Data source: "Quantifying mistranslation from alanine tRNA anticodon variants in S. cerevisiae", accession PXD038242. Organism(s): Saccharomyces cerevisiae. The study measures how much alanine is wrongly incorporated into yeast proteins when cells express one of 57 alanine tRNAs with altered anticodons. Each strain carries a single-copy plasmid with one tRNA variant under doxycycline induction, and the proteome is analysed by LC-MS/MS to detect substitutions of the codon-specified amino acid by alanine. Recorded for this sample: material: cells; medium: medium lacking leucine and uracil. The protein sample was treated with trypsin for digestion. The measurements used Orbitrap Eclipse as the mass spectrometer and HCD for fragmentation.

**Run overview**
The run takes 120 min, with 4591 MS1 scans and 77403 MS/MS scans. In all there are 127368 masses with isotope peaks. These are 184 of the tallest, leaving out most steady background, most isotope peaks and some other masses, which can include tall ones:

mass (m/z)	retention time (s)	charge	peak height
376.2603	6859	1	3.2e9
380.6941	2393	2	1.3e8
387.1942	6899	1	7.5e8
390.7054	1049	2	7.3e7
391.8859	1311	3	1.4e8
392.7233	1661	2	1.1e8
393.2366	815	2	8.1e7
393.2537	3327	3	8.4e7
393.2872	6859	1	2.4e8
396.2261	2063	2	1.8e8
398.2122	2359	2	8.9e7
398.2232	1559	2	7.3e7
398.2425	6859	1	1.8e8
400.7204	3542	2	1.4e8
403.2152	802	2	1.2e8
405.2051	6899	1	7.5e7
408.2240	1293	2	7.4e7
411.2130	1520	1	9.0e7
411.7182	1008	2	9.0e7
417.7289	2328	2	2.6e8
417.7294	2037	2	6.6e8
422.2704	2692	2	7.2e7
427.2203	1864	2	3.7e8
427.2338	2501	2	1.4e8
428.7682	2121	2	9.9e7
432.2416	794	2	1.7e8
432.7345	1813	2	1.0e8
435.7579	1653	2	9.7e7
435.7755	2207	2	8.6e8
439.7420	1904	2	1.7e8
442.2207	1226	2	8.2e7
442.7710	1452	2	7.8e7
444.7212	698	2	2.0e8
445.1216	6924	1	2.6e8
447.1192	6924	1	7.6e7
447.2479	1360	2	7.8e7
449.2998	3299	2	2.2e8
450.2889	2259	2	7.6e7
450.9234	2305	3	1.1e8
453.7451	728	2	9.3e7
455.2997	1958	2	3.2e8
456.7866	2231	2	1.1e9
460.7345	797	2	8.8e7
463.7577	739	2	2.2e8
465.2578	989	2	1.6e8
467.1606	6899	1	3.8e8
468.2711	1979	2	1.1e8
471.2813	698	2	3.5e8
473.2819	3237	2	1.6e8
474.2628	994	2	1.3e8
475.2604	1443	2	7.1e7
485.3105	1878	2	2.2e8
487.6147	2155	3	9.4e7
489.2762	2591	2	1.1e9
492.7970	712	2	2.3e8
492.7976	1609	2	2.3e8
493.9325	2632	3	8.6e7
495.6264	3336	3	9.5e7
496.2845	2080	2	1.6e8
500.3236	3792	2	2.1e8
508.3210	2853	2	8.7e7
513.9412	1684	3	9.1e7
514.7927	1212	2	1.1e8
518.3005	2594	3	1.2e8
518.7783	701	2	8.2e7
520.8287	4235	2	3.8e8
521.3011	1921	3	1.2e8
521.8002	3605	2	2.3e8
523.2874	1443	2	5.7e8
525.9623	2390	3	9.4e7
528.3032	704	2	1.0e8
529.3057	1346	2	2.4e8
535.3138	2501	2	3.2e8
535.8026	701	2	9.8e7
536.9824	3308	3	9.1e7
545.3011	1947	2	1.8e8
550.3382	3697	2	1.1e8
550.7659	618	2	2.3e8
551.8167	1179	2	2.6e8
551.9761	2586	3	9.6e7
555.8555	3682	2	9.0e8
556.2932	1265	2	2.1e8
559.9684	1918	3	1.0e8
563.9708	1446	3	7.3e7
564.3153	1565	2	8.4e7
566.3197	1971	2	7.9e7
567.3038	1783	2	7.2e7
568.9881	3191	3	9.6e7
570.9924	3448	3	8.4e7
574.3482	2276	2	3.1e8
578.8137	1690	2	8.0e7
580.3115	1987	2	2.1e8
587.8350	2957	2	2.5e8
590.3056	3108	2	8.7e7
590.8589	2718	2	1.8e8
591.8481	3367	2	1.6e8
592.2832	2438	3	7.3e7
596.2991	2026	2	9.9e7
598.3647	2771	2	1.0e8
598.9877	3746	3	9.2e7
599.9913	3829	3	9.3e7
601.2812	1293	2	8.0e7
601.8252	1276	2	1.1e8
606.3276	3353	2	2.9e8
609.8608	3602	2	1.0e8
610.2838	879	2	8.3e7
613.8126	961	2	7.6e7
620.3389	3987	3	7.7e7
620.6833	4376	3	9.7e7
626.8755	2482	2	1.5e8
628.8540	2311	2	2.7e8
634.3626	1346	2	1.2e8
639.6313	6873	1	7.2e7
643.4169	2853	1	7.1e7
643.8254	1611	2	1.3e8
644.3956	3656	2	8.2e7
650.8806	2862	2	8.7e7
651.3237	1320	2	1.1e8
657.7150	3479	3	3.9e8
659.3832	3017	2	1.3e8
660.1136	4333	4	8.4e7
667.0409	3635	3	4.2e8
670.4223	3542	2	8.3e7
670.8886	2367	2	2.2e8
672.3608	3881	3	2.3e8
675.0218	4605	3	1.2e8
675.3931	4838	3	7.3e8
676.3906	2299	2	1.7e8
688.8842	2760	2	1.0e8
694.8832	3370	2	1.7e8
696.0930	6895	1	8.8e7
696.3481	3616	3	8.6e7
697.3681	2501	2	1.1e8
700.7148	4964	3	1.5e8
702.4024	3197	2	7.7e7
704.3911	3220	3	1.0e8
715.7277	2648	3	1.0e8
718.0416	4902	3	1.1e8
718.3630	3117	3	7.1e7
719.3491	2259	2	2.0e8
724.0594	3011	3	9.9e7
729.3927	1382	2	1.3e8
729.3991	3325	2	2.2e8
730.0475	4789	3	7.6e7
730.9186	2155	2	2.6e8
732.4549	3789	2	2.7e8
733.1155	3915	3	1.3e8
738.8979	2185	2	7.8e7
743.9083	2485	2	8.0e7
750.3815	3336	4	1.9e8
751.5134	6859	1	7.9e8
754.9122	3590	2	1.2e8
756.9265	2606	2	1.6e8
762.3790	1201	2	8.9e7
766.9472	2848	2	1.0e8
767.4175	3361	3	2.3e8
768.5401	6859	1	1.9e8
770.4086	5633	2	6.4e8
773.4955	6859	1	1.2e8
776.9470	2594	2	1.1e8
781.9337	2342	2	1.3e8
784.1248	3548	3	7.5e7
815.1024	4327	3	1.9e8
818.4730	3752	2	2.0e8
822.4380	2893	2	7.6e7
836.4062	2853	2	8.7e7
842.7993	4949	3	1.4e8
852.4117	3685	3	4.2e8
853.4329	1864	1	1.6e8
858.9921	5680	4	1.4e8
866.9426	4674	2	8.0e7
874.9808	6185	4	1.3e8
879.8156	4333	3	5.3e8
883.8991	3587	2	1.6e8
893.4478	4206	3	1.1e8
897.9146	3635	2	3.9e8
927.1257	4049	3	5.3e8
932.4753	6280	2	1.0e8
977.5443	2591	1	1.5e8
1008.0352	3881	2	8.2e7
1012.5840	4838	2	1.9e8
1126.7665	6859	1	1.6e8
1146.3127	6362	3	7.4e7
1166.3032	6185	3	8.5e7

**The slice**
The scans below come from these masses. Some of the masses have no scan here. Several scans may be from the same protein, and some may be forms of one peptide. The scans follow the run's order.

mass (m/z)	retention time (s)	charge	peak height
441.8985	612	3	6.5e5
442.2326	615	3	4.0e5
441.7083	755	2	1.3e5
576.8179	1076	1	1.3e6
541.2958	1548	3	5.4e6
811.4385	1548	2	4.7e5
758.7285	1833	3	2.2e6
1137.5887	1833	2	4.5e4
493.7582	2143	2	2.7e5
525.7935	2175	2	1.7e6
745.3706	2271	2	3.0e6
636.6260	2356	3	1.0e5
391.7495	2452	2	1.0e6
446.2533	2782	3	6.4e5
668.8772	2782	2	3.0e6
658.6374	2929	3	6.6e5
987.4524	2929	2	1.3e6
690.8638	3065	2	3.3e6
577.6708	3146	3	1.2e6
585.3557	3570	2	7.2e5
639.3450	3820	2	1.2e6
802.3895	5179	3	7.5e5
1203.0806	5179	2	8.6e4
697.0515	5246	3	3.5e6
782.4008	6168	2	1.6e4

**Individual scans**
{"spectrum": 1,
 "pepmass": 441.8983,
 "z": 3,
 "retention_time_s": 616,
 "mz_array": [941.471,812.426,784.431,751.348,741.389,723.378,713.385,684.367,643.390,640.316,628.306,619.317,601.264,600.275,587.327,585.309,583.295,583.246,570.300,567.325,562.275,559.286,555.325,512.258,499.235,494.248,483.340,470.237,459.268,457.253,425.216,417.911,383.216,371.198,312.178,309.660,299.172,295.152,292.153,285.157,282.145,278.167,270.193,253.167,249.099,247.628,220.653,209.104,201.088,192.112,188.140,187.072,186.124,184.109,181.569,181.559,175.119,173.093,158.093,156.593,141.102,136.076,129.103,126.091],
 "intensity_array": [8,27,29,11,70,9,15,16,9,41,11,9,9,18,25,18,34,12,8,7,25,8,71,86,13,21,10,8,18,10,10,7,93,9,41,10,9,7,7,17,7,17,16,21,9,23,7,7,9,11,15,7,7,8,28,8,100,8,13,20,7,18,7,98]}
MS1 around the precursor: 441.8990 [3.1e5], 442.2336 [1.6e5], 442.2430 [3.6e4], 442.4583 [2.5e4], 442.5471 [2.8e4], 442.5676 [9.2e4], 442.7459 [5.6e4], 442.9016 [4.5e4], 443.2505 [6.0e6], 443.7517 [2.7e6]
Top hit: LRK[+42.0106]DEGAEAHR, 0.99
Protein: Vacuolar transporter chaperone complex subunit 4 (VTC4, P47075)
Ions assigned: y1+ 175.119, y2+ 312.178, y2++ 156.593, y3+ 383.216, y3++ 192.112, y4+ 512.258, y5+ 583.295, y5++ 292.153, y6+ 640.316, b2+ 270.193, b3++ 220.653, b4+ 555.325, b4++ 278.167, b5+ 684.367, b6+ 741.389, b6++ 371.198, b7+ 812.426, b8+ 941.471, y1-NH3+ 158.093, y2-NH3+ 295.152, y4-H2O+ 494.248, y4-H2O++ 247.628, y7-H2O+ 751.348, b2-NH3+ 253.167, b6-H2O+ 723.378, a7+ 784.431, internal AE-CO 173.093, internal EG 187.072, internal AE 201.088, internal AH 209.104, immonium K(ac)-NH3 126.091

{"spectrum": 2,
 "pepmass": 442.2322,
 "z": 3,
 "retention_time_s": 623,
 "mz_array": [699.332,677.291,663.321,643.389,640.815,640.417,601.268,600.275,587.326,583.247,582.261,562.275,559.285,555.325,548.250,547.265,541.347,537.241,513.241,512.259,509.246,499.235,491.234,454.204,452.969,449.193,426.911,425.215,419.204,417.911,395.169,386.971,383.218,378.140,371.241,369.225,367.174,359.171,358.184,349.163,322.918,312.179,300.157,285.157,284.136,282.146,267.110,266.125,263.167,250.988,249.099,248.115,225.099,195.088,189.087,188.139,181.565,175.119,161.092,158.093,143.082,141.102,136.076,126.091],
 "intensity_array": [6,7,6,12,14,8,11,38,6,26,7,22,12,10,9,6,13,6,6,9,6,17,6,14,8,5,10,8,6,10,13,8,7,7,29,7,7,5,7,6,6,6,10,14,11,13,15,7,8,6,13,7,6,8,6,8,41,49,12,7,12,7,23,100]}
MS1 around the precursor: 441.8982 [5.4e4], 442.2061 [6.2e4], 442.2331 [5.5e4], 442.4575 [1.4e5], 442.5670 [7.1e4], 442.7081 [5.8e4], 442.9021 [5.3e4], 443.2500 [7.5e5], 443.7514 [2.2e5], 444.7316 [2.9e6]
Top hit: LRK[+42.0106]DEGAEAHR at M+1, 0.60; something unlisted, 0.40
Protein: Vacuolar transporter chaperone complex subunit 4 (VTC4, P47075), if the peptide is right
Ions assigned: y1+ 175.119, y2+ 312.179, y3+ 383.218, y4+ 512.259, b4+ 555.325, y1-NH3+ 158.093, immonium K(ac)-NH3 126.091

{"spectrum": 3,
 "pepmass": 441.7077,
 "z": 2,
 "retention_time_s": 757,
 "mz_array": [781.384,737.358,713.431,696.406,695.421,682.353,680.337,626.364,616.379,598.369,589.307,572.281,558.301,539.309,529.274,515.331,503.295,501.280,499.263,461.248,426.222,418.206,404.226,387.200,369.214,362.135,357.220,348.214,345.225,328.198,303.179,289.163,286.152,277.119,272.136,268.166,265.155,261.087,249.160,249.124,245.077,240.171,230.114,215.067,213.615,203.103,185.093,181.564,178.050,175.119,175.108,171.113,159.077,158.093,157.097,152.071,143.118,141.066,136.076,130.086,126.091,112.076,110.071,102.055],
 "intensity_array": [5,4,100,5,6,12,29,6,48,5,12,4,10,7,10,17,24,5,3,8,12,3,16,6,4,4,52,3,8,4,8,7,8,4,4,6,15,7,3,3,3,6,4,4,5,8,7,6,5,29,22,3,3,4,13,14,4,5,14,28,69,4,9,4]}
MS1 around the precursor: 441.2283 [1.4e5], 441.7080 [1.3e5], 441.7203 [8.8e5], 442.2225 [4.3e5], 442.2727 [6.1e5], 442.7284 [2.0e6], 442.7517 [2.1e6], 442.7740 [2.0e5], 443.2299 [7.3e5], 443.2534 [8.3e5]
Top hit: [+42.0106]-GDELHNR, 0.90
Protein: RING finger protein PSH1 (PSH1, Q12161)
Ions assigned: y1+ 175.119, y2+ 289.163, y3+ 426.222, y4+ 539.309, b2+ 215.067, y1-NH3+ 158.093, y2-NH3+ 272.136, immonium E 102.055, immonium H 110.071

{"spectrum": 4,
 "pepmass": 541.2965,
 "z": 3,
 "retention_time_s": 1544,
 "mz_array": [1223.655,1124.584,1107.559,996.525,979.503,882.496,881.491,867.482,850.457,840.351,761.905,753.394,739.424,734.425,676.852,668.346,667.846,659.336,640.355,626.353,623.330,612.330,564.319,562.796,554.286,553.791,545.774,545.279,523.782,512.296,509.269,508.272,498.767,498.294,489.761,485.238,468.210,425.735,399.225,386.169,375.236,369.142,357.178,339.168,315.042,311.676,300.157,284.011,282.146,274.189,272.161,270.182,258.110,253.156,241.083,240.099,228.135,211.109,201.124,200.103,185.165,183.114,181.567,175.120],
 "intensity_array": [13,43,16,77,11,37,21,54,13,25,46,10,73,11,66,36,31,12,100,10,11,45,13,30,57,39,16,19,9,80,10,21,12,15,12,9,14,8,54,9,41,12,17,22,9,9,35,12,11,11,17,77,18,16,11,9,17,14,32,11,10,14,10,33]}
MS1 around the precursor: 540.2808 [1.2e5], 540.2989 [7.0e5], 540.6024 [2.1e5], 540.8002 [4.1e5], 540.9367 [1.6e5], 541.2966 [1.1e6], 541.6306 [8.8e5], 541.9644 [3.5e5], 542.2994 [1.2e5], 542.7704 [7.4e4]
Top hit: VK[+42.0106]EVQEQVQHTVR, 0.99
Protein: Vacuolar transporter chaperone complex subunit 4 (VTC4, P47075)
Ions assigned: y1+ 175.120, y2+ 274.189, y3+ 375.236, y4+ 512.296, y5+ 640.355, y6+ 739.424, y7+ 867.482, y8+ 996.525, y8++ 498.767, y9+ 1124.584, y9++ 562.796, y10+ 1223.655, y10++ 612.330, y11++ 676.852, y12++ 761.905, y12+++ 508.272, b2+ 270.182, b3+ 399.225, b4+ 498.294, b5+ 626.353, y5-NH3+ 623.330, y5-H2O++ 311.676, y7-NH3+ 850.457, y7-NH3++ 425.735, y8-NH3+ 979.503, y8-H2O++ 489.761, y9-NH3+ 1107.559, y9-H2O++ 553.791, y9-NH3++ 554.286, y11-H2O++ 667.846, y12-NH3++ 753.394, b2-NH3+ 253.156, internal TV-H2O 183.114, internal TV 201.124, internal VQ 228.135, internal QE-H2O 240.099, internal QE 258.110, internal K[+42.0106]E-CO 272.161, internal K[+42.0106]E-H2O 282.146, internal K[+42.0106]E 300.157, internal EVQ-H2O 339.168, internal EVQ 357.178, internal QEQ 386.169, internal VQEQ 485.238, y11-H2O++ iso1 668.346

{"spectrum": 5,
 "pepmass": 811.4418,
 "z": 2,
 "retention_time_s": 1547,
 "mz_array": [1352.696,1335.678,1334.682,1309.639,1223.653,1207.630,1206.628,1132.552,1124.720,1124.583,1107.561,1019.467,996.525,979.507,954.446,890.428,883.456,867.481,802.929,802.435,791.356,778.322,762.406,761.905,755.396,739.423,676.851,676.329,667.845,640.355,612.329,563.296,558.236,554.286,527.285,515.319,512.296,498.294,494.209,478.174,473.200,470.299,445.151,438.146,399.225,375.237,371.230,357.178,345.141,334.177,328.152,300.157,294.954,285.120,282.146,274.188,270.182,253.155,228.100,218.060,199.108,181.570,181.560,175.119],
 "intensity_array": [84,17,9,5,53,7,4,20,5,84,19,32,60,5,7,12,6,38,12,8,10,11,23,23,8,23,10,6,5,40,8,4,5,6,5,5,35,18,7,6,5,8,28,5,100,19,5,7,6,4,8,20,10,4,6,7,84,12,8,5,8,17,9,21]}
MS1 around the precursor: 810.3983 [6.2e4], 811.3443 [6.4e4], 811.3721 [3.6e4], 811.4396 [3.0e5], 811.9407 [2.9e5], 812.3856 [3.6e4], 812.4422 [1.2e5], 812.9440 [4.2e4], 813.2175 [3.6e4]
The same neutral mass as scan 4, at another charge and at about the same time. Recurring here: that scan's y6+, y7+, y8+, y9+, y10+, y10++, y11++ and y12++.
Top hit: VK[+42.0106]EVQEQVQHTVR, 0.99
Protein: Vacuolar transporter chaperone complex subunit 4 (VTC4, P47075)
Ions assigned: y1+ 175.119, y2+ 274.188, y3+ 375.237, y4+ 512.296, y5+ 640.355, y6+ 739.423, y7+ 867.481, y8+ 996.525, y9+ 1124.583, y10+ 1223.653, y10++ 612.329, y11+ 1352.696, y11++ 676.851, y12++ 761.905, b2+ 270.182, b3+ 399.225, b4+ 498.294, b6+ 755.396, b7+ 883.456, y8-NH3+ 979.507, y9-NH3+ 1107.561, y9-NH3++ 554.286, y10-NH3+ 1206.628, y11-H2O+ 1334.682, y11-NH3+ 1335.678, y11-H2O++ 667.845, b2-NH3+ 253.155, a3+ 371.230, a4+ 470.299, p-H2O++ 802.435, p-NH3++ 802.929, internal K[+42.0106]E-H2O 282.146, internal K[+42.0106]E 300.157, internal EVQ 357.178, internal K[+42.0106]EVQ 527.285, y12++ iso1 762.406

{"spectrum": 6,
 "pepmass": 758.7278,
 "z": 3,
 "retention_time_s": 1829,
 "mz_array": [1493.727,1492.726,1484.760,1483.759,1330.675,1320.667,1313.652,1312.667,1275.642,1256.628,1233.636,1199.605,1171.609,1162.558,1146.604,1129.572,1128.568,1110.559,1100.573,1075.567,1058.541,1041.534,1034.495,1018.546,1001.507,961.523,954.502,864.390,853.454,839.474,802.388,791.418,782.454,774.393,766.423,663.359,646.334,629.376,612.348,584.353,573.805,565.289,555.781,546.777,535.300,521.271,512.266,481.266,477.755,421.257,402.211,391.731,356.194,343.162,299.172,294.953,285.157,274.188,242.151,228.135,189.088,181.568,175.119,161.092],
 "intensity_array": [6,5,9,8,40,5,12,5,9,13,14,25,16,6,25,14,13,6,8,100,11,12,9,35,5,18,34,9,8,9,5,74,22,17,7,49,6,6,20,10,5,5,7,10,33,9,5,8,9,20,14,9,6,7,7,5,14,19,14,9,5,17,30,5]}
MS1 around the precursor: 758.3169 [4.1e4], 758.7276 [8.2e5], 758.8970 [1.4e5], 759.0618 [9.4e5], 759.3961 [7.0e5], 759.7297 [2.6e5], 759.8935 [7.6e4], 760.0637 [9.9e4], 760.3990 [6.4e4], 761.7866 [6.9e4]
Top hit: TSGRPIK[+42.0106]GDSSAGGK[+42.0106]QQNFVR, 0.90
Protein: Vacuolar transporter chaperone complex subunit 4 (VTC4, P47075)
Ions assigned: y1+ 175.119, y2+ 274.188, y3+ 421.257, y4+ 535.300, y5+ 663.359, y6+ 791.418, y7+ 961.523, y7++ 481.266, y8+ 1018.546, y9+ 1075.567, y10+ 1146.604, y10++ 573.805, y11+ 1233.636, y12+ 1320.667, y14+ 1492.726, b2+ 189.088, b4+ 402.211, b6+ 612.348, b7+ 782.454, b7++ 391.731, b8+ 839.474, b9+ 954.502, b9++ 477.755, b10+ 1041.534, b10++ 521.271, b11+ 1128.568, b12+ 1199.605, b13+ 1256.628, b14+ 1313.652, b15+ 1483.759, y5-NH3+ 646.334, y6-NH3+ 774.393, y9-NH3+ 1058.541, y10-NH3+ 1129.572, y10-NH3++ 565.289, b10-H2O++ 512.266, b11-H2O+ 1110.559, b11-H2O++ 555.781, a2+ 161.092, a6+ 584.353, a11+ 1100.573, a12+ 1171.609, internal K[+42.0106]G 228.135, internal GGK[+42.0106] 285.157, internal K[+42.0106]Q 299.172, internal K[+42.0106]GD 343.162, internal GK[+42.0106]Q 356.194, b15+ iso1 1484.760, y14+ iso1 1493.727

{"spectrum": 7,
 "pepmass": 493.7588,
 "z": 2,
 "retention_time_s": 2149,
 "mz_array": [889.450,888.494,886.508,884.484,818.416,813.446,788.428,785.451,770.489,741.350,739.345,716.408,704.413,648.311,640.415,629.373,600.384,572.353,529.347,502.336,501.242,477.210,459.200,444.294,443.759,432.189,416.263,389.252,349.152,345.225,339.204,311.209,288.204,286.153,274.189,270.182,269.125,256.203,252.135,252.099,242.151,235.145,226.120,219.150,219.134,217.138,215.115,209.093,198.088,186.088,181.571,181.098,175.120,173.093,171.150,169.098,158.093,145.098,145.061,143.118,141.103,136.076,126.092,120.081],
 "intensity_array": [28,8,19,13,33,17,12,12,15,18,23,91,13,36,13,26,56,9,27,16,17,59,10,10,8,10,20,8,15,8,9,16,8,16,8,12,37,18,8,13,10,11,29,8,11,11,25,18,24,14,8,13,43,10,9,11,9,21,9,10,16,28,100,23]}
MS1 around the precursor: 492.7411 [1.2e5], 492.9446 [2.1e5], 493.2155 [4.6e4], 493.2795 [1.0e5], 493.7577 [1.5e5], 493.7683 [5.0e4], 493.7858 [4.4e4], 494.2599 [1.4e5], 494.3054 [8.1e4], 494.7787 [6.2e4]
Top hit: PAGIFGPGDR, 0.99
Protein: Sterol-4-alpha-carboxylate 3-dehydrogenase ERG26, decarboxylating (ERG26, P53199)
Ions assigned: y1+ 175.120, y5+ 501.242, y6+ 648.311, y8+ 818.416, y9+ 889.450, b2+ 169.098, b3+ 226.120, b4+ 339.204, y1-NH3+ 158.093, a2+ 141.103, a4+ 311.209, internal AGI 242.151, immonium F 120.081

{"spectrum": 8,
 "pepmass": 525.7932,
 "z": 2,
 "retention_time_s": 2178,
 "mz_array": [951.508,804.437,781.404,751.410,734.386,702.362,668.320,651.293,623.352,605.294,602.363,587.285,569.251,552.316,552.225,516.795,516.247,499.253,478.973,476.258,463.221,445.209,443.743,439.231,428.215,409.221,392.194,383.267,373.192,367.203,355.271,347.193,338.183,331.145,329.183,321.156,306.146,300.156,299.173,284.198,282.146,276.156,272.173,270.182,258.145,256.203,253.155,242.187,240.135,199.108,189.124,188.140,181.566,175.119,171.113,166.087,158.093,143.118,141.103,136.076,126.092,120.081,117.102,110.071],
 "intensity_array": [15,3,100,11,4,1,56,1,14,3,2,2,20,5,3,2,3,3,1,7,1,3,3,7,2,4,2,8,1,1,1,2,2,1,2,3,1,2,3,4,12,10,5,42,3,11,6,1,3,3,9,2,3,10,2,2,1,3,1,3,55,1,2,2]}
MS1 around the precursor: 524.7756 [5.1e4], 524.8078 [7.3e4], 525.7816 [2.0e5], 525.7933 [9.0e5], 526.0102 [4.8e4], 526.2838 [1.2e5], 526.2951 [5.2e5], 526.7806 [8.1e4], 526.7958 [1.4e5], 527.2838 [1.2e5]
Top hit: VK[+42.0106]IVC[+57.0215]AYR, 0.99
Protein: Sterol-4-alpha-carboxylate 3-dehydrogenase ERG26, decarboxylating (ERG26, P53199)
Ions assigned: y1+ 175.119, y2+ 338.183, y3+ 409.221, y4+ 569.251, y5+ 668.320, y6+ 781.404, y7+ 951.508, y7++ 476.258, b2+ 270.182, b3+ 383.267, y1-NH3+ 158.093, y2-NH3+ 321.156, y3-NH3+ 392.194, y4-NH3+ 552.225, y5-NH3+ 651.293, b2-NH3+ 253.155, a2+ 242.187, a3+ 355.271, internal K[+42.0106]I-CO 256.203, internal K[+42.0106]I 284.198, internal VC[+57.0215]A 331.145, internal IVC[+57.0215] 373.192, immonium K(ac)-NH3 126.092, immonium Y 136.076, immonium K(ac) 143.118

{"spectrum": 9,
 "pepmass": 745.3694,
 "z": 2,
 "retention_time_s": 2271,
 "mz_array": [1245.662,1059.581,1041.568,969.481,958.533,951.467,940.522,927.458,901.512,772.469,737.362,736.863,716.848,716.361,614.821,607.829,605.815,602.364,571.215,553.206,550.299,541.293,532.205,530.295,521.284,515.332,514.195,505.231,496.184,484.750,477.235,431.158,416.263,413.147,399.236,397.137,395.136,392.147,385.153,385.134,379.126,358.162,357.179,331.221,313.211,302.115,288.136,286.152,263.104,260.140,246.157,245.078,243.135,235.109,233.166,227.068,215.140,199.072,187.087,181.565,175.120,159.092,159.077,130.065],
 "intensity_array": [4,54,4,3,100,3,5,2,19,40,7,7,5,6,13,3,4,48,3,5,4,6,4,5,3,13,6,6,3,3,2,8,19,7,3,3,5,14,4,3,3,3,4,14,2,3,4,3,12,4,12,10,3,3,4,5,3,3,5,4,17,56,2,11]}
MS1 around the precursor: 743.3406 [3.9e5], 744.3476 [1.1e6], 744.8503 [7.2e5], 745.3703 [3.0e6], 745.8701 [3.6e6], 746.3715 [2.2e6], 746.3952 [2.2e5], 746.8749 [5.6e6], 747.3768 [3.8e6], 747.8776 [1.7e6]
Top hit: EDWTGEK[+42.0106]SVK[+42.0106]AR, 0.90
Protein: Vacuolar transporter chaperone complex subunit 4 (VTC4, P47075)
Ions assigned: y1+ 175.120, y2+ 246.157, y3+ 416.263, y4+ 515.332, y5+ 602.364, y6+ 772.469, y7+ 901.512, y8+ 958.533, y9+ 1059.581, y9++ 530.295, y10+ 1245.662, b2+ 245.078, b3+ 431.158, b4+ 532.205, y3-NH3+ 399.236, y8-H2O+ 940.522, y9-H2O+ 1041.568, y9-H2O++ 521.284, y10-NH3++ 614.821, b2-H2O+ 227.068, b3-H2O+ 413.147, b4-H2O+ 514.195, b5-H2O+ 571.215, p-NH3++ 736.863, internal TG 159.077, internal WT-CO 260.140, internal WT 288.136, internal DW 302.115, internal GEK[+42.0106] 357.179, immonium W 159.092, p-NH3++ iso1 737.362

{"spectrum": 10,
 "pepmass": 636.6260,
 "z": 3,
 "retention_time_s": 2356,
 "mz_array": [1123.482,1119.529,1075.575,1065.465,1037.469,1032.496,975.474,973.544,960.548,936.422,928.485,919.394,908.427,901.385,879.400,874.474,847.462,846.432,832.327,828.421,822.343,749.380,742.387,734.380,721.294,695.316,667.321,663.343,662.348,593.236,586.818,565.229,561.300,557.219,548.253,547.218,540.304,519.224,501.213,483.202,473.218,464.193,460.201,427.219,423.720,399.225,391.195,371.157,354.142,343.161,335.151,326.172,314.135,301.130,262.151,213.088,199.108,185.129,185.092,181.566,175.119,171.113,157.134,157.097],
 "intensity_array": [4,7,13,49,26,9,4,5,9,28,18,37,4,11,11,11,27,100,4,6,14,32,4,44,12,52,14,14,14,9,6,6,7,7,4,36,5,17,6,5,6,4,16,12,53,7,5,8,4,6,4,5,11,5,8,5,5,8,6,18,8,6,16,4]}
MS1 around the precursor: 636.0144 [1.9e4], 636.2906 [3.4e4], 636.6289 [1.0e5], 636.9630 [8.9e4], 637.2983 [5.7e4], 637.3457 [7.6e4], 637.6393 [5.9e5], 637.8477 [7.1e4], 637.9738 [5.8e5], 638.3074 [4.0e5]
Top hit: not identified

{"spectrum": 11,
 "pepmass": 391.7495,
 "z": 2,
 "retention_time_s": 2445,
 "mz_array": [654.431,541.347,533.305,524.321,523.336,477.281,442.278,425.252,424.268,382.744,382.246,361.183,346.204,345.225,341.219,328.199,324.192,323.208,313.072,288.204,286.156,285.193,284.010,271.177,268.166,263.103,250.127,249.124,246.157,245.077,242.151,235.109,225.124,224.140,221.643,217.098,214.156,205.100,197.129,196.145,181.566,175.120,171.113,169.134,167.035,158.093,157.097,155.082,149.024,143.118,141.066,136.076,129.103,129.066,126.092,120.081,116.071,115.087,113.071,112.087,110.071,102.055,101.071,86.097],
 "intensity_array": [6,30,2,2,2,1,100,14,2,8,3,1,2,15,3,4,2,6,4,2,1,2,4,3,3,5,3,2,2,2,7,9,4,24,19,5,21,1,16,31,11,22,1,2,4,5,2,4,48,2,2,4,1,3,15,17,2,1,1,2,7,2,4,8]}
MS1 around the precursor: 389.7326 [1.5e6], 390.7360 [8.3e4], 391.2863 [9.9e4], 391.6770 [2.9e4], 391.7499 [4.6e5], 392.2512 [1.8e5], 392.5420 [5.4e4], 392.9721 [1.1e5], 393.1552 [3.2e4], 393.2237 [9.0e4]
Top hit: QLVPGLR, 0.99
Protein: Sterol-4-alpha-carboxylate 3-dehydrogenase ERG26, decarboxylating (ERG26, P53199)
Ions assigned: y1+ 175.120, y2+ 288.204, y3+ 345.225, y4+ 442.278, y4++ 221.643, y5+ 541.347, y5++ 271.177, y6+ 654.431, b2+ 242.151, b3+ 341.219, y1-NH3+ 158.093, y3-NH3+ 328.199, y4-H2O+ 424.268, y4-NH3+ 425.252, y5-NH3+ 524.321, b2-H2O+ 224.140, b2-NH3+ 225.124, b3-H2O+ 323.208, b3-NH3+ 324.192, b5-H2O+ 477.281, a1+ 101.071, a2+ 214.156, p-H2O++ 382.744, internal GL-CO 143.118, internal PG 155.082, internal VP-CO 169.134, internal GL 171.113, internal VP 197.129, internal PGL 268.166, immonium L/I 86.097, immonium R-NH3 112.087

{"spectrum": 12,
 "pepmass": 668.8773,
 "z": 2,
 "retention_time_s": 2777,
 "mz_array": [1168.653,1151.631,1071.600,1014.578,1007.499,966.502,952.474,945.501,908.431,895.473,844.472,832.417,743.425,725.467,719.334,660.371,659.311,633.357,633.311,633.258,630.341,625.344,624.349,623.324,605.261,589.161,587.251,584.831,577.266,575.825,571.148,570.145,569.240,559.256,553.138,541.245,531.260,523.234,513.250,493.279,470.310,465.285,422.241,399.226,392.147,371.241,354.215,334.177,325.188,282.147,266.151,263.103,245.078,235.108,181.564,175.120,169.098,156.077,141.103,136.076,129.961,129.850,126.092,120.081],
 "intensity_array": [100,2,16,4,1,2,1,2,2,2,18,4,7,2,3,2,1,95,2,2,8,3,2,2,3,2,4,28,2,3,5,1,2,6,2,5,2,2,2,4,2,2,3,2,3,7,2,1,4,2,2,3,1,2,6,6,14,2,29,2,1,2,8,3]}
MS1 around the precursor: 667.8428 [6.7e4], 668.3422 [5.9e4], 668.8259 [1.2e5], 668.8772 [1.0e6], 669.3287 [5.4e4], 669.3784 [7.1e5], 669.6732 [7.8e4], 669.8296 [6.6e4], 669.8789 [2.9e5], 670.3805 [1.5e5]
Top hit: APPGK[+42.0106]TIC[+57.0215]VPVR, 0.99
Protein: Vacuolar transporter chaperone complex subunit 4 (VTC4, P47075)
Ions assigned: y1+ 175.120, y3+ 371.241, y4+ 470.310, y5+ 630.341, y6+ 743.425, y7+ 844.472, y8+ 1014.578, y9+ 1071.600, y10+ 1168.653, y10++ 584.831, y11++ 633.357, b2+ 169.098, b3+ 266.151, b5+ 493.279, b9+ 966.502, y10-NH3+ 1151.631, y10-H2O++ 575.825, y11-H2O++ 624.349, a2+ 141.103, a5+ 465.285, internal PGK[+42.0106] 325.188, internal PPGK[+42.0106] 422.241, immonium K(ac)-NH3 126.092

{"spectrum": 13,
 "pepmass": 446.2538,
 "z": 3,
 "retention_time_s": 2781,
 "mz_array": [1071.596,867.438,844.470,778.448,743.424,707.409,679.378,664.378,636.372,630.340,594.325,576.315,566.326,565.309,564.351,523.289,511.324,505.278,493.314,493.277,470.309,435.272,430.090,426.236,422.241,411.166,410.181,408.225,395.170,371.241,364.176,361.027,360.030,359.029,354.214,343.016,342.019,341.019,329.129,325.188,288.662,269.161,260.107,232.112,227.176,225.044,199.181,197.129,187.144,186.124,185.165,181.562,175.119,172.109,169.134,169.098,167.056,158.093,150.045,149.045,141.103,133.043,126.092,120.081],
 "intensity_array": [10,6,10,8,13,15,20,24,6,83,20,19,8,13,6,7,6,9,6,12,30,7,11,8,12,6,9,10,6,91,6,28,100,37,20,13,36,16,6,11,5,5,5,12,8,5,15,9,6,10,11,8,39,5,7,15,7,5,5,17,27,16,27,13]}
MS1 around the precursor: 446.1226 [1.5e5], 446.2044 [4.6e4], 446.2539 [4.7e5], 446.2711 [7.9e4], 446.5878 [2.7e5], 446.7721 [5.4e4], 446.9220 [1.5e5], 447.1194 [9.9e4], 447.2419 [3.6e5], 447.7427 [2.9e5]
Same neutral mass as scan 12, at another charge and at about the same time. The peaks in common include that scan's b5+, y1+, y3+, y4+, y5+, y6+, y7+ and y9+.
Top hit: APPGK[+42.0106]TIC[+57.0215]VPVR, 0.98
Protein: Vacuolar transporter chaperone complex subunit 4 (VTC4, P47075)
Ions assigned: y1+ 175.119, y3+ 371.241, y3++ 186.124, y4+ 470.309, y5+ 630.340, y6+ 743.424, y7+ 844.470, y9+ 1071.596, b2+ 169.098, b5+ 493.277, b6+ 594.325, b7+ 707.409, b8+ 867.438, y1-NH3+ 158.093, b6-H2O+ 576.315, b6-H2O++ 288.662, a2+ 141.103, a6+ 566.326, internal VP-CO 169.134, internal VP 197.129, internal C[+57.0215]V-CO 232.112, internal C[+57.0215]V 260.107, internal PGK[+42.0106] 325.188, internal PPGK[+42.0106] 422.241, internal PGK[+42.0106]T 426.236, internal PPGK[+42.0106]T 523.289, internal PPGK[+42.0106]TI 636.372, immonium K(ac)-NH3 126.092, immonium C(cam) 133.043

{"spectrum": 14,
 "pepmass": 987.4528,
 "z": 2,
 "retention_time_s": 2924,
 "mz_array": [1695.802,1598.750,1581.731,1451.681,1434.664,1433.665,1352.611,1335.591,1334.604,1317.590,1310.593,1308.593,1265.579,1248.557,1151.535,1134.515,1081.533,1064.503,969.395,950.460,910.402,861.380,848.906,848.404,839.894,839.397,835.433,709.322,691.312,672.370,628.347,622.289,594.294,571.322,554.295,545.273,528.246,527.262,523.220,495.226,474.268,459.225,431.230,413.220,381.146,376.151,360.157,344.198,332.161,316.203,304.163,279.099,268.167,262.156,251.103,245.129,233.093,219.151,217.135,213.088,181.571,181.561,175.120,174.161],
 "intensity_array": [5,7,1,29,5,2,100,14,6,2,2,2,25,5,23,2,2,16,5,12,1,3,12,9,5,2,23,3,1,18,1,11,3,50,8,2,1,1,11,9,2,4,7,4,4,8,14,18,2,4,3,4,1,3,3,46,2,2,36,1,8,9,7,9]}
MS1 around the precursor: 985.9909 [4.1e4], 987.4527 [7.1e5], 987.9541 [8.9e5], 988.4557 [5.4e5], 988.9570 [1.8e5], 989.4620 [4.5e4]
Top hit: YDPFVSNSNDYTPK[+42.0106]ER, 0.99
Protein: Alpha-1,2-mannosyltransferase MNN5 (MNN5, P46982)
Ions assigned: y1+ 175.120, y2+ 304.163, y3+ 474.268, y4+ 571.322, y5+ 672.370, y6+ 835.433, y7+ 950.460, y8+ 1064.503, y9+ 1151.535, y10+ 1265.579, y11+ 1352.611, y12+ 1451.681, y13+ 1598.750, y14+ 1695.802, y14++ 848.404, b2+ 279.099, b3+ 376.151, b4+ 523.220, b5+ 622.289, b6+ 709.322, b8+ 910.402, y4-NH3+ 554.295, y9-NH3+ 1134.515, y10-NH3+ 1248.557, y11-H2O+ 1334.604, y11-NH3+ 1335.591, y12-H2O+ 1433.665, y12-NH3+ 1434.664, y13-NH3+ 1581.731, y14-H2O++ 839.397, y14-NH3++ 839.894, b6-H2O+ 691.312, a2+ 251.103, a4+ 495.226, a5+ 594.294, internal DP 213.088, internal PF-CO 217.135, internal PF 245.129, internal PK[+42.0106] 268.167, internal PFV 344.198, internal DPF 360.157, internal PFVS 431.230, internal DPFV 459.225, internal PFVSN 545.273, y14++ iso1 848.906

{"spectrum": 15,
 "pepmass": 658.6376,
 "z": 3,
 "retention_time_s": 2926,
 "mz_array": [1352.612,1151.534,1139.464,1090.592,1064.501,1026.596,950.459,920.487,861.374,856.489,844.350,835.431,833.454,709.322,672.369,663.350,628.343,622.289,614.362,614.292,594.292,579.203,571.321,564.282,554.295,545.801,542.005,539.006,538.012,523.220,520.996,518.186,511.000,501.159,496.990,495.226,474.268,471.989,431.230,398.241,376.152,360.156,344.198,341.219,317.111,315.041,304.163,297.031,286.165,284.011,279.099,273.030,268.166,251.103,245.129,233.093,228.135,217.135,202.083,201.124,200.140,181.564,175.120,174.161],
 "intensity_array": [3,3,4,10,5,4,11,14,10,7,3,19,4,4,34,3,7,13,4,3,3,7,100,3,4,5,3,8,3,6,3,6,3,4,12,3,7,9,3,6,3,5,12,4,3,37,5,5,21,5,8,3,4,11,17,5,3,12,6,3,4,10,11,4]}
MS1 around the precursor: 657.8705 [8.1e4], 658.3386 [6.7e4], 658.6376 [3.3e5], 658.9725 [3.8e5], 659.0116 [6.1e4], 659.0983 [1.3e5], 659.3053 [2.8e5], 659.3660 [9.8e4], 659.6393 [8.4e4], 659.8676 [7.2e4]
The same neutral mass as scan 14, in a different charge state and at about the same time. Shared peaks include that scan's y3+, y4+, y5+, y6+, y7+, y8+, y9+ and y11+.
Top hit: YDPFVSNSNDYTPK[+42.0106]ER, 0.99
Protein: Alpha-1,2-mannosyltransferase MNN5 (MNN5, P46982)
Ions assigned: y1+ 175.120, y2+ 304.163, y3+ 474.268, y4+ 571.321, y4++ 286.165, y5+ 672.369, y6+ 835.431, y7+ 950.459, y8+ 1064.501, y9+ 1151.534, y11+ 1352.612, b2+ 279.099, b3+ 376.152, b4+ 523.220, b5+ 622.289, b6+ 709.322, b10+ 1139.464, y4-NH3+ 554.295, a2+ 251.103, a4+ 495.226, a5+ 594.292, internal SN 202.083, internal PF-CO 217.135, internal PF 245.129, internal PK[+42.0106] 268.166, internal SND 317.111, internal PFV 344.198, internal DPF 360.156, internal PFVS 431.230

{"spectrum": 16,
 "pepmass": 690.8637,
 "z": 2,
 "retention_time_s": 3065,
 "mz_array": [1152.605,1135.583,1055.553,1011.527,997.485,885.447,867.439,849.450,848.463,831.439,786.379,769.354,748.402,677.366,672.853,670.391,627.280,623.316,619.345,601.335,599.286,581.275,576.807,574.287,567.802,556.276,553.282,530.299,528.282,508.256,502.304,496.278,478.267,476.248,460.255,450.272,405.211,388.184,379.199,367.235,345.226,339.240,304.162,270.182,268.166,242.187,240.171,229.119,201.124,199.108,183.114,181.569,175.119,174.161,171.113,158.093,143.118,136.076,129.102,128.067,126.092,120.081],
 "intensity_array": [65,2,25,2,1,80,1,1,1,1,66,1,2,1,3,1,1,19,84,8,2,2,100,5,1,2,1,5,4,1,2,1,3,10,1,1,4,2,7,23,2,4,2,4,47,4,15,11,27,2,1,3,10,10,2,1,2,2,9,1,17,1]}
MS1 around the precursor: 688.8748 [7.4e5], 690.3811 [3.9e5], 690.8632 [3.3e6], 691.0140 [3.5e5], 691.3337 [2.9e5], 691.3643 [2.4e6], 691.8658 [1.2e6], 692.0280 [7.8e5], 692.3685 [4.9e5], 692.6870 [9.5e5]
Top hit: VEPK[+42.0106]VYFATER, 0.99
Protein: Vacuolar transporter chaperone complex subunit 4 (VTC4, P47075)
Ions assigned: y1+ 175.119, y2+ 304.162, y3+ 405.211, y4+ 476.248, y5+ 623.316, y6+ 786.379, y7+ 885.447, y8+ 1055.553, y8++ 528.282, y9+ 1152.605, y9++ 576.807, b2+ 229.119, b4+ 496.278, y1-NH3+ 158.093, y3-NH3+ 388.184, y6-NH3+ 769.354, y7-H2O+ 867.439, y9-NH3+ 1135.583, y9-H2O++ 567.802, b4-H2O+ 478.267, a2+ 201.124, internal PK[+42.0106]-CO 240.171, internal K[+42.0106]V-CO 242.187, internal PK[+42.0106] 268.166, internal K[+42.0106]V 270.182, internal PK[+42.0106]V 367.235, internal PK[+42.0106]VY 530.299, internal PK[+42.0106]VYF 677.366, internal PK[+42.0106]VYFA 748.402, immonium F 120.081, immonium K(ac)-NH3 126.092, immonium Y 136.076, immonium K(ac) 143.118

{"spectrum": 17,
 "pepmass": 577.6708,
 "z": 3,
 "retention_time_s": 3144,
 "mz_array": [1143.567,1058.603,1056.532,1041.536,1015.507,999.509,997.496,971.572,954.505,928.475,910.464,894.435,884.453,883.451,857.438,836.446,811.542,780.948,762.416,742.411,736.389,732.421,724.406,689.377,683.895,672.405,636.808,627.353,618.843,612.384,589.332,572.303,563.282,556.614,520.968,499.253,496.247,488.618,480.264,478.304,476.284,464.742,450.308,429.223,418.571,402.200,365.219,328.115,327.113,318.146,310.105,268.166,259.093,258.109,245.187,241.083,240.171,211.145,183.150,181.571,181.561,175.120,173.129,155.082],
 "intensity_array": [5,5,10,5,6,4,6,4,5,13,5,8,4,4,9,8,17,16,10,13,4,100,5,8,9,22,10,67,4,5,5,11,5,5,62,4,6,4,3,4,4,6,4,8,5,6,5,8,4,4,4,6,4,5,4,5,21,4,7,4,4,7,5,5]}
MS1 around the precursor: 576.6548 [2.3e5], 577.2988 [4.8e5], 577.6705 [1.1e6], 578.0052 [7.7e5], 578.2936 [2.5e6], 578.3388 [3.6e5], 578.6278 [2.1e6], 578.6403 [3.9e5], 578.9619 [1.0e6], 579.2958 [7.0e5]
Top hit: K[+42.0106]PPLPTNIEITRPGR, 0.90
Protein: Vacuolar transporter chaperone complex subunit 4 (VTC4, P47075)
Ions assigned: y1+ 175.120, y11++ 627.353, y12++ 683.895, y13++ 732.421, y13+++ 488.618, y14++ 780.948, y14+++ 520.968, b2+ 268.166, b3+ 365.219, b4+ 478.304, y11-NH3++ 618.843, a2+ 240.171, a4+ 450.308

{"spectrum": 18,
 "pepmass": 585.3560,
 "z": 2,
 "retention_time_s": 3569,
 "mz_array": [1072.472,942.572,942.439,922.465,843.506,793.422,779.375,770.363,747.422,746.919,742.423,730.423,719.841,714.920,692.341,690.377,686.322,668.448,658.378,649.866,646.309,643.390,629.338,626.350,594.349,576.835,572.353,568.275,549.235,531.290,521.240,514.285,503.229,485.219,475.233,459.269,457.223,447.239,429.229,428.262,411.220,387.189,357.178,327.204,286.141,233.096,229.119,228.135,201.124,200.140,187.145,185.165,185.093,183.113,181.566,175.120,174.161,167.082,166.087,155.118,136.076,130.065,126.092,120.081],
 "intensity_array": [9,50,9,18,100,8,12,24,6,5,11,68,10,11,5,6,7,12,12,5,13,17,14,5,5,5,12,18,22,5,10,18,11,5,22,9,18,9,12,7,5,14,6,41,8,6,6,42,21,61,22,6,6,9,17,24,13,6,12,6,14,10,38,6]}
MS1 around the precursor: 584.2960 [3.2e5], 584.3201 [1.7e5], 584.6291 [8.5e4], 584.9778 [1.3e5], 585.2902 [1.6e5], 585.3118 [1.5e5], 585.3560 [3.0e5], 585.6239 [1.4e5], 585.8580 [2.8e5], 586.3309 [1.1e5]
Top hit: NLVLSALK[+42.0106]NR, 0.99
Protein: RING finger protein PSH1 (PSH1, Q12161)
Ions assigned: y1+ 175.120, y3+ 459.269, y4+ 572.353, y5+ 643.390, y6+ 730.423, y7+ 843.506, y8+ 942.572, b2+ 228.135, b3+ 327.204, a2+ 200.140, internal LS-H2O 183.113, internal LS 201.124, immonium K(ac)-NH3 126.092

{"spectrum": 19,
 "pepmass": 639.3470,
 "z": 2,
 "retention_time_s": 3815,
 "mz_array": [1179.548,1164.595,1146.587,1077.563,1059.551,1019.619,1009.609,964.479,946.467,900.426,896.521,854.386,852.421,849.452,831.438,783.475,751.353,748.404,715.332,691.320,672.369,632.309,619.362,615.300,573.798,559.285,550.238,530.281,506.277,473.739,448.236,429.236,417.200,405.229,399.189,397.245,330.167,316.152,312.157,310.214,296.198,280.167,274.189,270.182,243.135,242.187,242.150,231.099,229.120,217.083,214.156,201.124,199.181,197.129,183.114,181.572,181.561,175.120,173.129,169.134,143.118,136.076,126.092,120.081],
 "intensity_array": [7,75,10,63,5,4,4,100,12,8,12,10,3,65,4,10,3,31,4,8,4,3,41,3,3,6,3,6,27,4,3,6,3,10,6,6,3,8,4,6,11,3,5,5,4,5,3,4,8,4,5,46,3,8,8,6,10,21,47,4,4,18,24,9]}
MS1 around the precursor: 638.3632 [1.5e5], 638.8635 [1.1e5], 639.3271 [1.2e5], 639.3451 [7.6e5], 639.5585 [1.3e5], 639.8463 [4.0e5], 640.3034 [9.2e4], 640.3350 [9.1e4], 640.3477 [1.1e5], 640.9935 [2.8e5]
Top hit: ISLDTELTMVR, 0.99
Protein: Vacuolar transporter chaperone complex subunit 4 (VTC4, P47075)
Ions assigned: y1+ 175.120, y2+ 274.189, y3+ 405.229, y4+ 506.277, y5+ 619.362, y6+ 748.404, y7+ 849.452, y8+ 964.479, y9+ 1077.563, y10+ 1164.595, b2+ 201.124, b4+ 429.236, b5+ 530.281, y7-H2O+ 831.438, y8-H2O+ 946.467, y8-H2O++ 473.739, y9-H2O+ 1059.551, y10-H2O+ 1146.587, y10-H2O++ 573.798, b2-H2O+ 183.114, b3-H2O+ 296.198, a2+ 173.129, internal DT 217.083, internal LD 229.120, internal TE 231.099, internal EL 243.135, internal LDT-H2O 312.157, internal SLD 316.152, internal LDT 330.167, internal SLDT 417.200

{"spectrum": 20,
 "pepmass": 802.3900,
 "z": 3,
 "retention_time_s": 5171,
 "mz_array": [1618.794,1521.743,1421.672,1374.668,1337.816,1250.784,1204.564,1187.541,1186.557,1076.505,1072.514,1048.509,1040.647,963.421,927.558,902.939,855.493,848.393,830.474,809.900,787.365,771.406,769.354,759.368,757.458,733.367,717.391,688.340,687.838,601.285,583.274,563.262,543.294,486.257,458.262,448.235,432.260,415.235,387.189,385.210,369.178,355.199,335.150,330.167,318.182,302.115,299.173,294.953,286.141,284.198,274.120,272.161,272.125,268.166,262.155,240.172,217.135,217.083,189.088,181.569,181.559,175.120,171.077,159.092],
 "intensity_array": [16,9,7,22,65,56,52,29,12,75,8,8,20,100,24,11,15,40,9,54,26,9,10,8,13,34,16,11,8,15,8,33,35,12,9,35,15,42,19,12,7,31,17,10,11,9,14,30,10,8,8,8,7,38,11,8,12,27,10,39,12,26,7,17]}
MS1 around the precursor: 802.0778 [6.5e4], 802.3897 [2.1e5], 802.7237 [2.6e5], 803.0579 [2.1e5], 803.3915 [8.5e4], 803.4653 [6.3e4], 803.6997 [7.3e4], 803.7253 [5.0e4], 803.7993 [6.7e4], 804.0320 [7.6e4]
Top hit: TDIGVDWPFK[+42.0106]QLDDK[+42.0106]DIC[+57.0215]R, 0.90
Protein: Vacuolar transporter chaperone complex subunit 4 (VTC4, P47075)
Ions assigned: y1+ 175.120, y2+ 335.150, y3+ 448.235, y4+ 563.262, y5+ 733.367, y6+ 848.393, y7+ 963.421, y8+ 1076.505, y9+ 1204.564, y10+ 1374.668, y10++ 687.838, y11+ 1521.743, y12+ 1618.794, y12++ 809.900, y13++ 902.939, b2+ 217.083, b3+ 330.167, b4+ 387.189, b5+ 486.257, b6+ 601.285, b7+ 787.365, y9-H2O+ 1186.557, y9-NH3+ 1187.541, b4-H2O+ 369.178, b6-H2O+ 583.274, b7-H2O+ 769.354, a2+ 189.088, a5+ 458.262, a7+ 759.368, internal GVD 272.125, internal DW-CO 274.120, internal DK[+42.0106] 286.141, internal K[+42.0106]Q 299.173, internal DW 302.115, internal FK[+42.0106] 318.182, internal DIGV 385.210, internal PFK[+42.0106] 415.235, internal PFK[+42.0106]Q 543.294, internal PFK[+42.0106]QLD 771.406, immonium W 159.092, y10++ iso1 688.340

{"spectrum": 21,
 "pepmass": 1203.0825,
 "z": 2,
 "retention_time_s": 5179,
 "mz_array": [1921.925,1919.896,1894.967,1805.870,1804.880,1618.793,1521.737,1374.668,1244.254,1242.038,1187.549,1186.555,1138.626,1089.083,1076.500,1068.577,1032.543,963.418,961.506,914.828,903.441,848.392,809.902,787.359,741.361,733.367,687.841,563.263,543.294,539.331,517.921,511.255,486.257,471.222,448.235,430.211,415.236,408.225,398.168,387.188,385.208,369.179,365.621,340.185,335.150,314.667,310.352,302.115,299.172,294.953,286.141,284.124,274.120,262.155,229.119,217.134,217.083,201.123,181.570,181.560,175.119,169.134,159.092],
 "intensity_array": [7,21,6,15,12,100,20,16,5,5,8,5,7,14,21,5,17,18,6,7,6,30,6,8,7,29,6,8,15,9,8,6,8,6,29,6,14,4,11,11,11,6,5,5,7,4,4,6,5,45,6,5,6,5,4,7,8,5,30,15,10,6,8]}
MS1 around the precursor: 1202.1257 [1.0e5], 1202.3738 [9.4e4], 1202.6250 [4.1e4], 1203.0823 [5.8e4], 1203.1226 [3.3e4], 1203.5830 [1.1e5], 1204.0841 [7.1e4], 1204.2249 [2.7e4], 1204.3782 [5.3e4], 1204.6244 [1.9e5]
Same neutral mass as scan 20, in a different charge state and at about the same time. The peaks in common include that scan's y6+, y7+, y8+, y10+, y10++, y11+, y12+ and y12++.
Top hit: TDIGVDWPFK[+42.0106]QLDDK[+42.0106]DIC[+57.0215]R, 0.90
Protein: Vacuolar transporter chaperone complex subunit 4 (VTC4, P47075)
Ions assigned: y1+ 175.119, y2+ 335.150, y3+ 448.235, y4+ 563.263, y5+ 733.367, y6+ 848.392, y7+ 963.418, y8+ 1076.500, y10+ 1374.668, y10++ 687.841, y11+ 1521.737, y12+ 1618.793, y12++ 809.902, y13+ 1804.880, y14+ 1919.896, b2+ 217.083, b4+ 387.188, b5+ 486.257, b7+ 787.359, y9-H2O+ 1186.555, y9-NH3+ 1187.549, b4-H2O+ 369.179, internal DI-CO 201.123, internal DI 229.119, internal IC[+57.0215] 274.120, internal DK[+42.0106] 286.141, internal K[+42.0106]Q 299.172, internal DW 302.115, internal DIGV 385.208, internal PFK[+42.0106] 415.236, internal PFK[+42.0106]Q 543.294, immonium W 159.092, y13+ iso1 1805.870

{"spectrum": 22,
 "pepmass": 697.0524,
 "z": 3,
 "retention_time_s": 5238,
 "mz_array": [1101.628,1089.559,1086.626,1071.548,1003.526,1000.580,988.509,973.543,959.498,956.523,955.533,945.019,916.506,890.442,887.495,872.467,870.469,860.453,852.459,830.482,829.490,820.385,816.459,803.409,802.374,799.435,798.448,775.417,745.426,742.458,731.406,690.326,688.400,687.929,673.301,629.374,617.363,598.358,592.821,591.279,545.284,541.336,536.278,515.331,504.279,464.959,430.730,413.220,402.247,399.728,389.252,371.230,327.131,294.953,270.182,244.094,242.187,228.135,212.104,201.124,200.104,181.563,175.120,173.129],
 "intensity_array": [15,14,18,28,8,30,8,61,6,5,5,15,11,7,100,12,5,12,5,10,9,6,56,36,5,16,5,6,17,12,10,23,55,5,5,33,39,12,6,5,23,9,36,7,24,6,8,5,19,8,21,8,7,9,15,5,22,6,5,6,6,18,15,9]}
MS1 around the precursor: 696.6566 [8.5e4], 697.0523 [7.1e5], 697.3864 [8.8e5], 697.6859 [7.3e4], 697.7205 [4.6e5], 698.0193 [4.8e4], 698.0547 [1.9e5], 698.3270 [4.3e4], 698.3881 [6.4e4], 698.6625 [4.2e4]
Top hit: VTPPAFYNIIGSSINIGK[+42.0106]R, 0.99
Protein: Alpha-1,2-mannosyltransferase MNN5 (MNN5, P46982)
Ions assigned: y1+ 175.120, y3+ 402.247, y4+ 515.331, y5+ 629.374, y6+ 742.458, y7+ 829.490, y9+ 973.543, y10+ 1086.626, y17++ 945.019, b2+ 201.124, b8+ 890.442, b9+ 1003.526, y9-H2O+ 955.533, y9-NH3+ 956.523, y16-H2O++ 887.495, a2+ 173.129, a3+ 270.182, internal IIGS 371.230, internal PPAF 413.220, internal YNII 504.279, internal PPAFYN 690.326

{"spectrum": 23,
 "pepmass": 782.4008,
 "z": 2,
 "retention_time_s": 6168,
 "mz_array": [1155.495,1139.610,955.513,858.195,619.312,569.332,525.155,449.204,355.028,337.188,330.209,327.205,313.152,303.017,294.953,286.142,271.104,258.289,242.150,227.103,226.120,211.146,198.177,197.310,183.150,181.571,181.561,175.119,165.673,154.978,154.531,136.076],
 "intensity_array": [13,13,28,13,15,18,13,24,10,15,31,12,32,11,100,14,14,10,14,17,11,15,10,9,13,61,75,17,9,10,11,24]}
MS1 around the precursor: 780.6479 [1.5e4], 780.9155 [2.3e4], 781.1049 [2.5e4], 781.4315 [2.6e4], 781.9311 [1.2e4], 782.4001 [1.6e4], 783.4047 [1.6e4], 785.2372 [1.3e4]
Top hit: no reliable match

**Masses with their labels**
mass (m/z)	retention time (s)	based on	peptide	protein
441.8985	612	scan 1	LRK[+42.0106]DEGAEAHR	VTC4
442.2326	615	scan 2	LRK[+42.0106]DEGAEAHR at M+1 (uncertain)	VTC4, if the peptide is right
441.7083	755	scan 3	[+42.0106]-GDELHNR	PSH1
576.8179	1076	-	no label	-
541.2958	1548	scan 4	VK[+42.0106]EVQEQVQHTVR	VTC4
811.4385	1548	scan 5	VK[+42.0106]EVQEQVQHTVR	VTC4
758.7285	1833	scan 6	TSGRPIK[+42.0106]GDSSAGGK[+42.0106]QQNFVR	VTC4
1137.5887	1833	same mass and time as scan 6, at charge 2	TSGRPIK[+42.0106]GDSSAGGK[+42.0106]QQNFVR	VTC4
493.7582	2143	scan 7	PAGIFGPGDR	ERG26
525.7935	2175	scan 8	VK[+42.0106]IVC[+57.0215]AYR	ERG26
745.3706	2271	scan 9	EDWTGEK[+42.0106]SVK[+42.0106]AR	VTC4
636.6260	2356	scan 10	no label	-
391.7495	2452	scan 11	QLVPGLR	ERG26
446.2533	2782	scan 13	APPGK[+42.0106]TIC[+57.0215]VPVR	VTC4
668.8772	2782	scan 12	APPGK[+42.0106]TIC[+57.0215]VPVR	VTC4
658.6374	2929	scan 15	YDPFVSNSNDYTPK[+42.0106]ER	MNN5
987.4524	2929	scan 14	YDPFVSNSNDYTPK[+42.0106]ER	MNN5
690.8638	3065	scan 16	VEPK[+42.0106]VYFATER	VTC4
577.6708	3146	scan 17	K[+42.0106]PPLPTNIEITRPGR	VTC4
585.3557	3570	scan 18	NLVLSALK[+42.0106]NR	PSH1
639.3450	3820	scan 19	ISLDTELTMVR	VTC4
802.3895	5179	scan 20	TDIGVDWPFK[+42.0106]QLDDK[+42.0106]DIC[+57.0215]R	VTC4
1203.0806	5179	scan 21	TDIGVDWPFK[+42.0106]QLDDK[+42.0106]DIC[+57.0215]R	VTC4
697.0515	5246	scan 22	VTPPAFYNIIGSSINIGK[+42.0106]R	MNN5
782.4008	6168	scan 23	no label	-

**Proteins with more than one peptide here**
- Scans 1, 4, 5, 6, 9, 12, 13, 16, 17, 19, 20 and 21: 9 peptides of Vacuolar transporter chaperone complex subunit 4 (VTC4, P47075). These scans cover residues 74-86, 176-196, 254-264, 285-296, 374-384, 401-419, 487-501 and 607-629 of its 721 residues. Scan 2 may belong here too.
- Scans 3 and 18: 2 peptides of RING finger protein PSH1 (PSH1, Q12161). These scans cover residues 2-8 and 296-305 of its 406 residues.
- Scans 7, 8 and 11: 3 peptides of Sterol-4-alpha-carboxylate 3-dehydrogenase ERG26, decarboxylating (ERG26, P53199). These scans cover residues 179-195 and 308-315 of its 349 residues.
- Scans 14, 15 and 22: 2 peptides of Alpha-1,2-mannosyltransferase MNN5 (MNN5, P46982). These scans cover residues 278-296 and 310-325 of its 586 residues.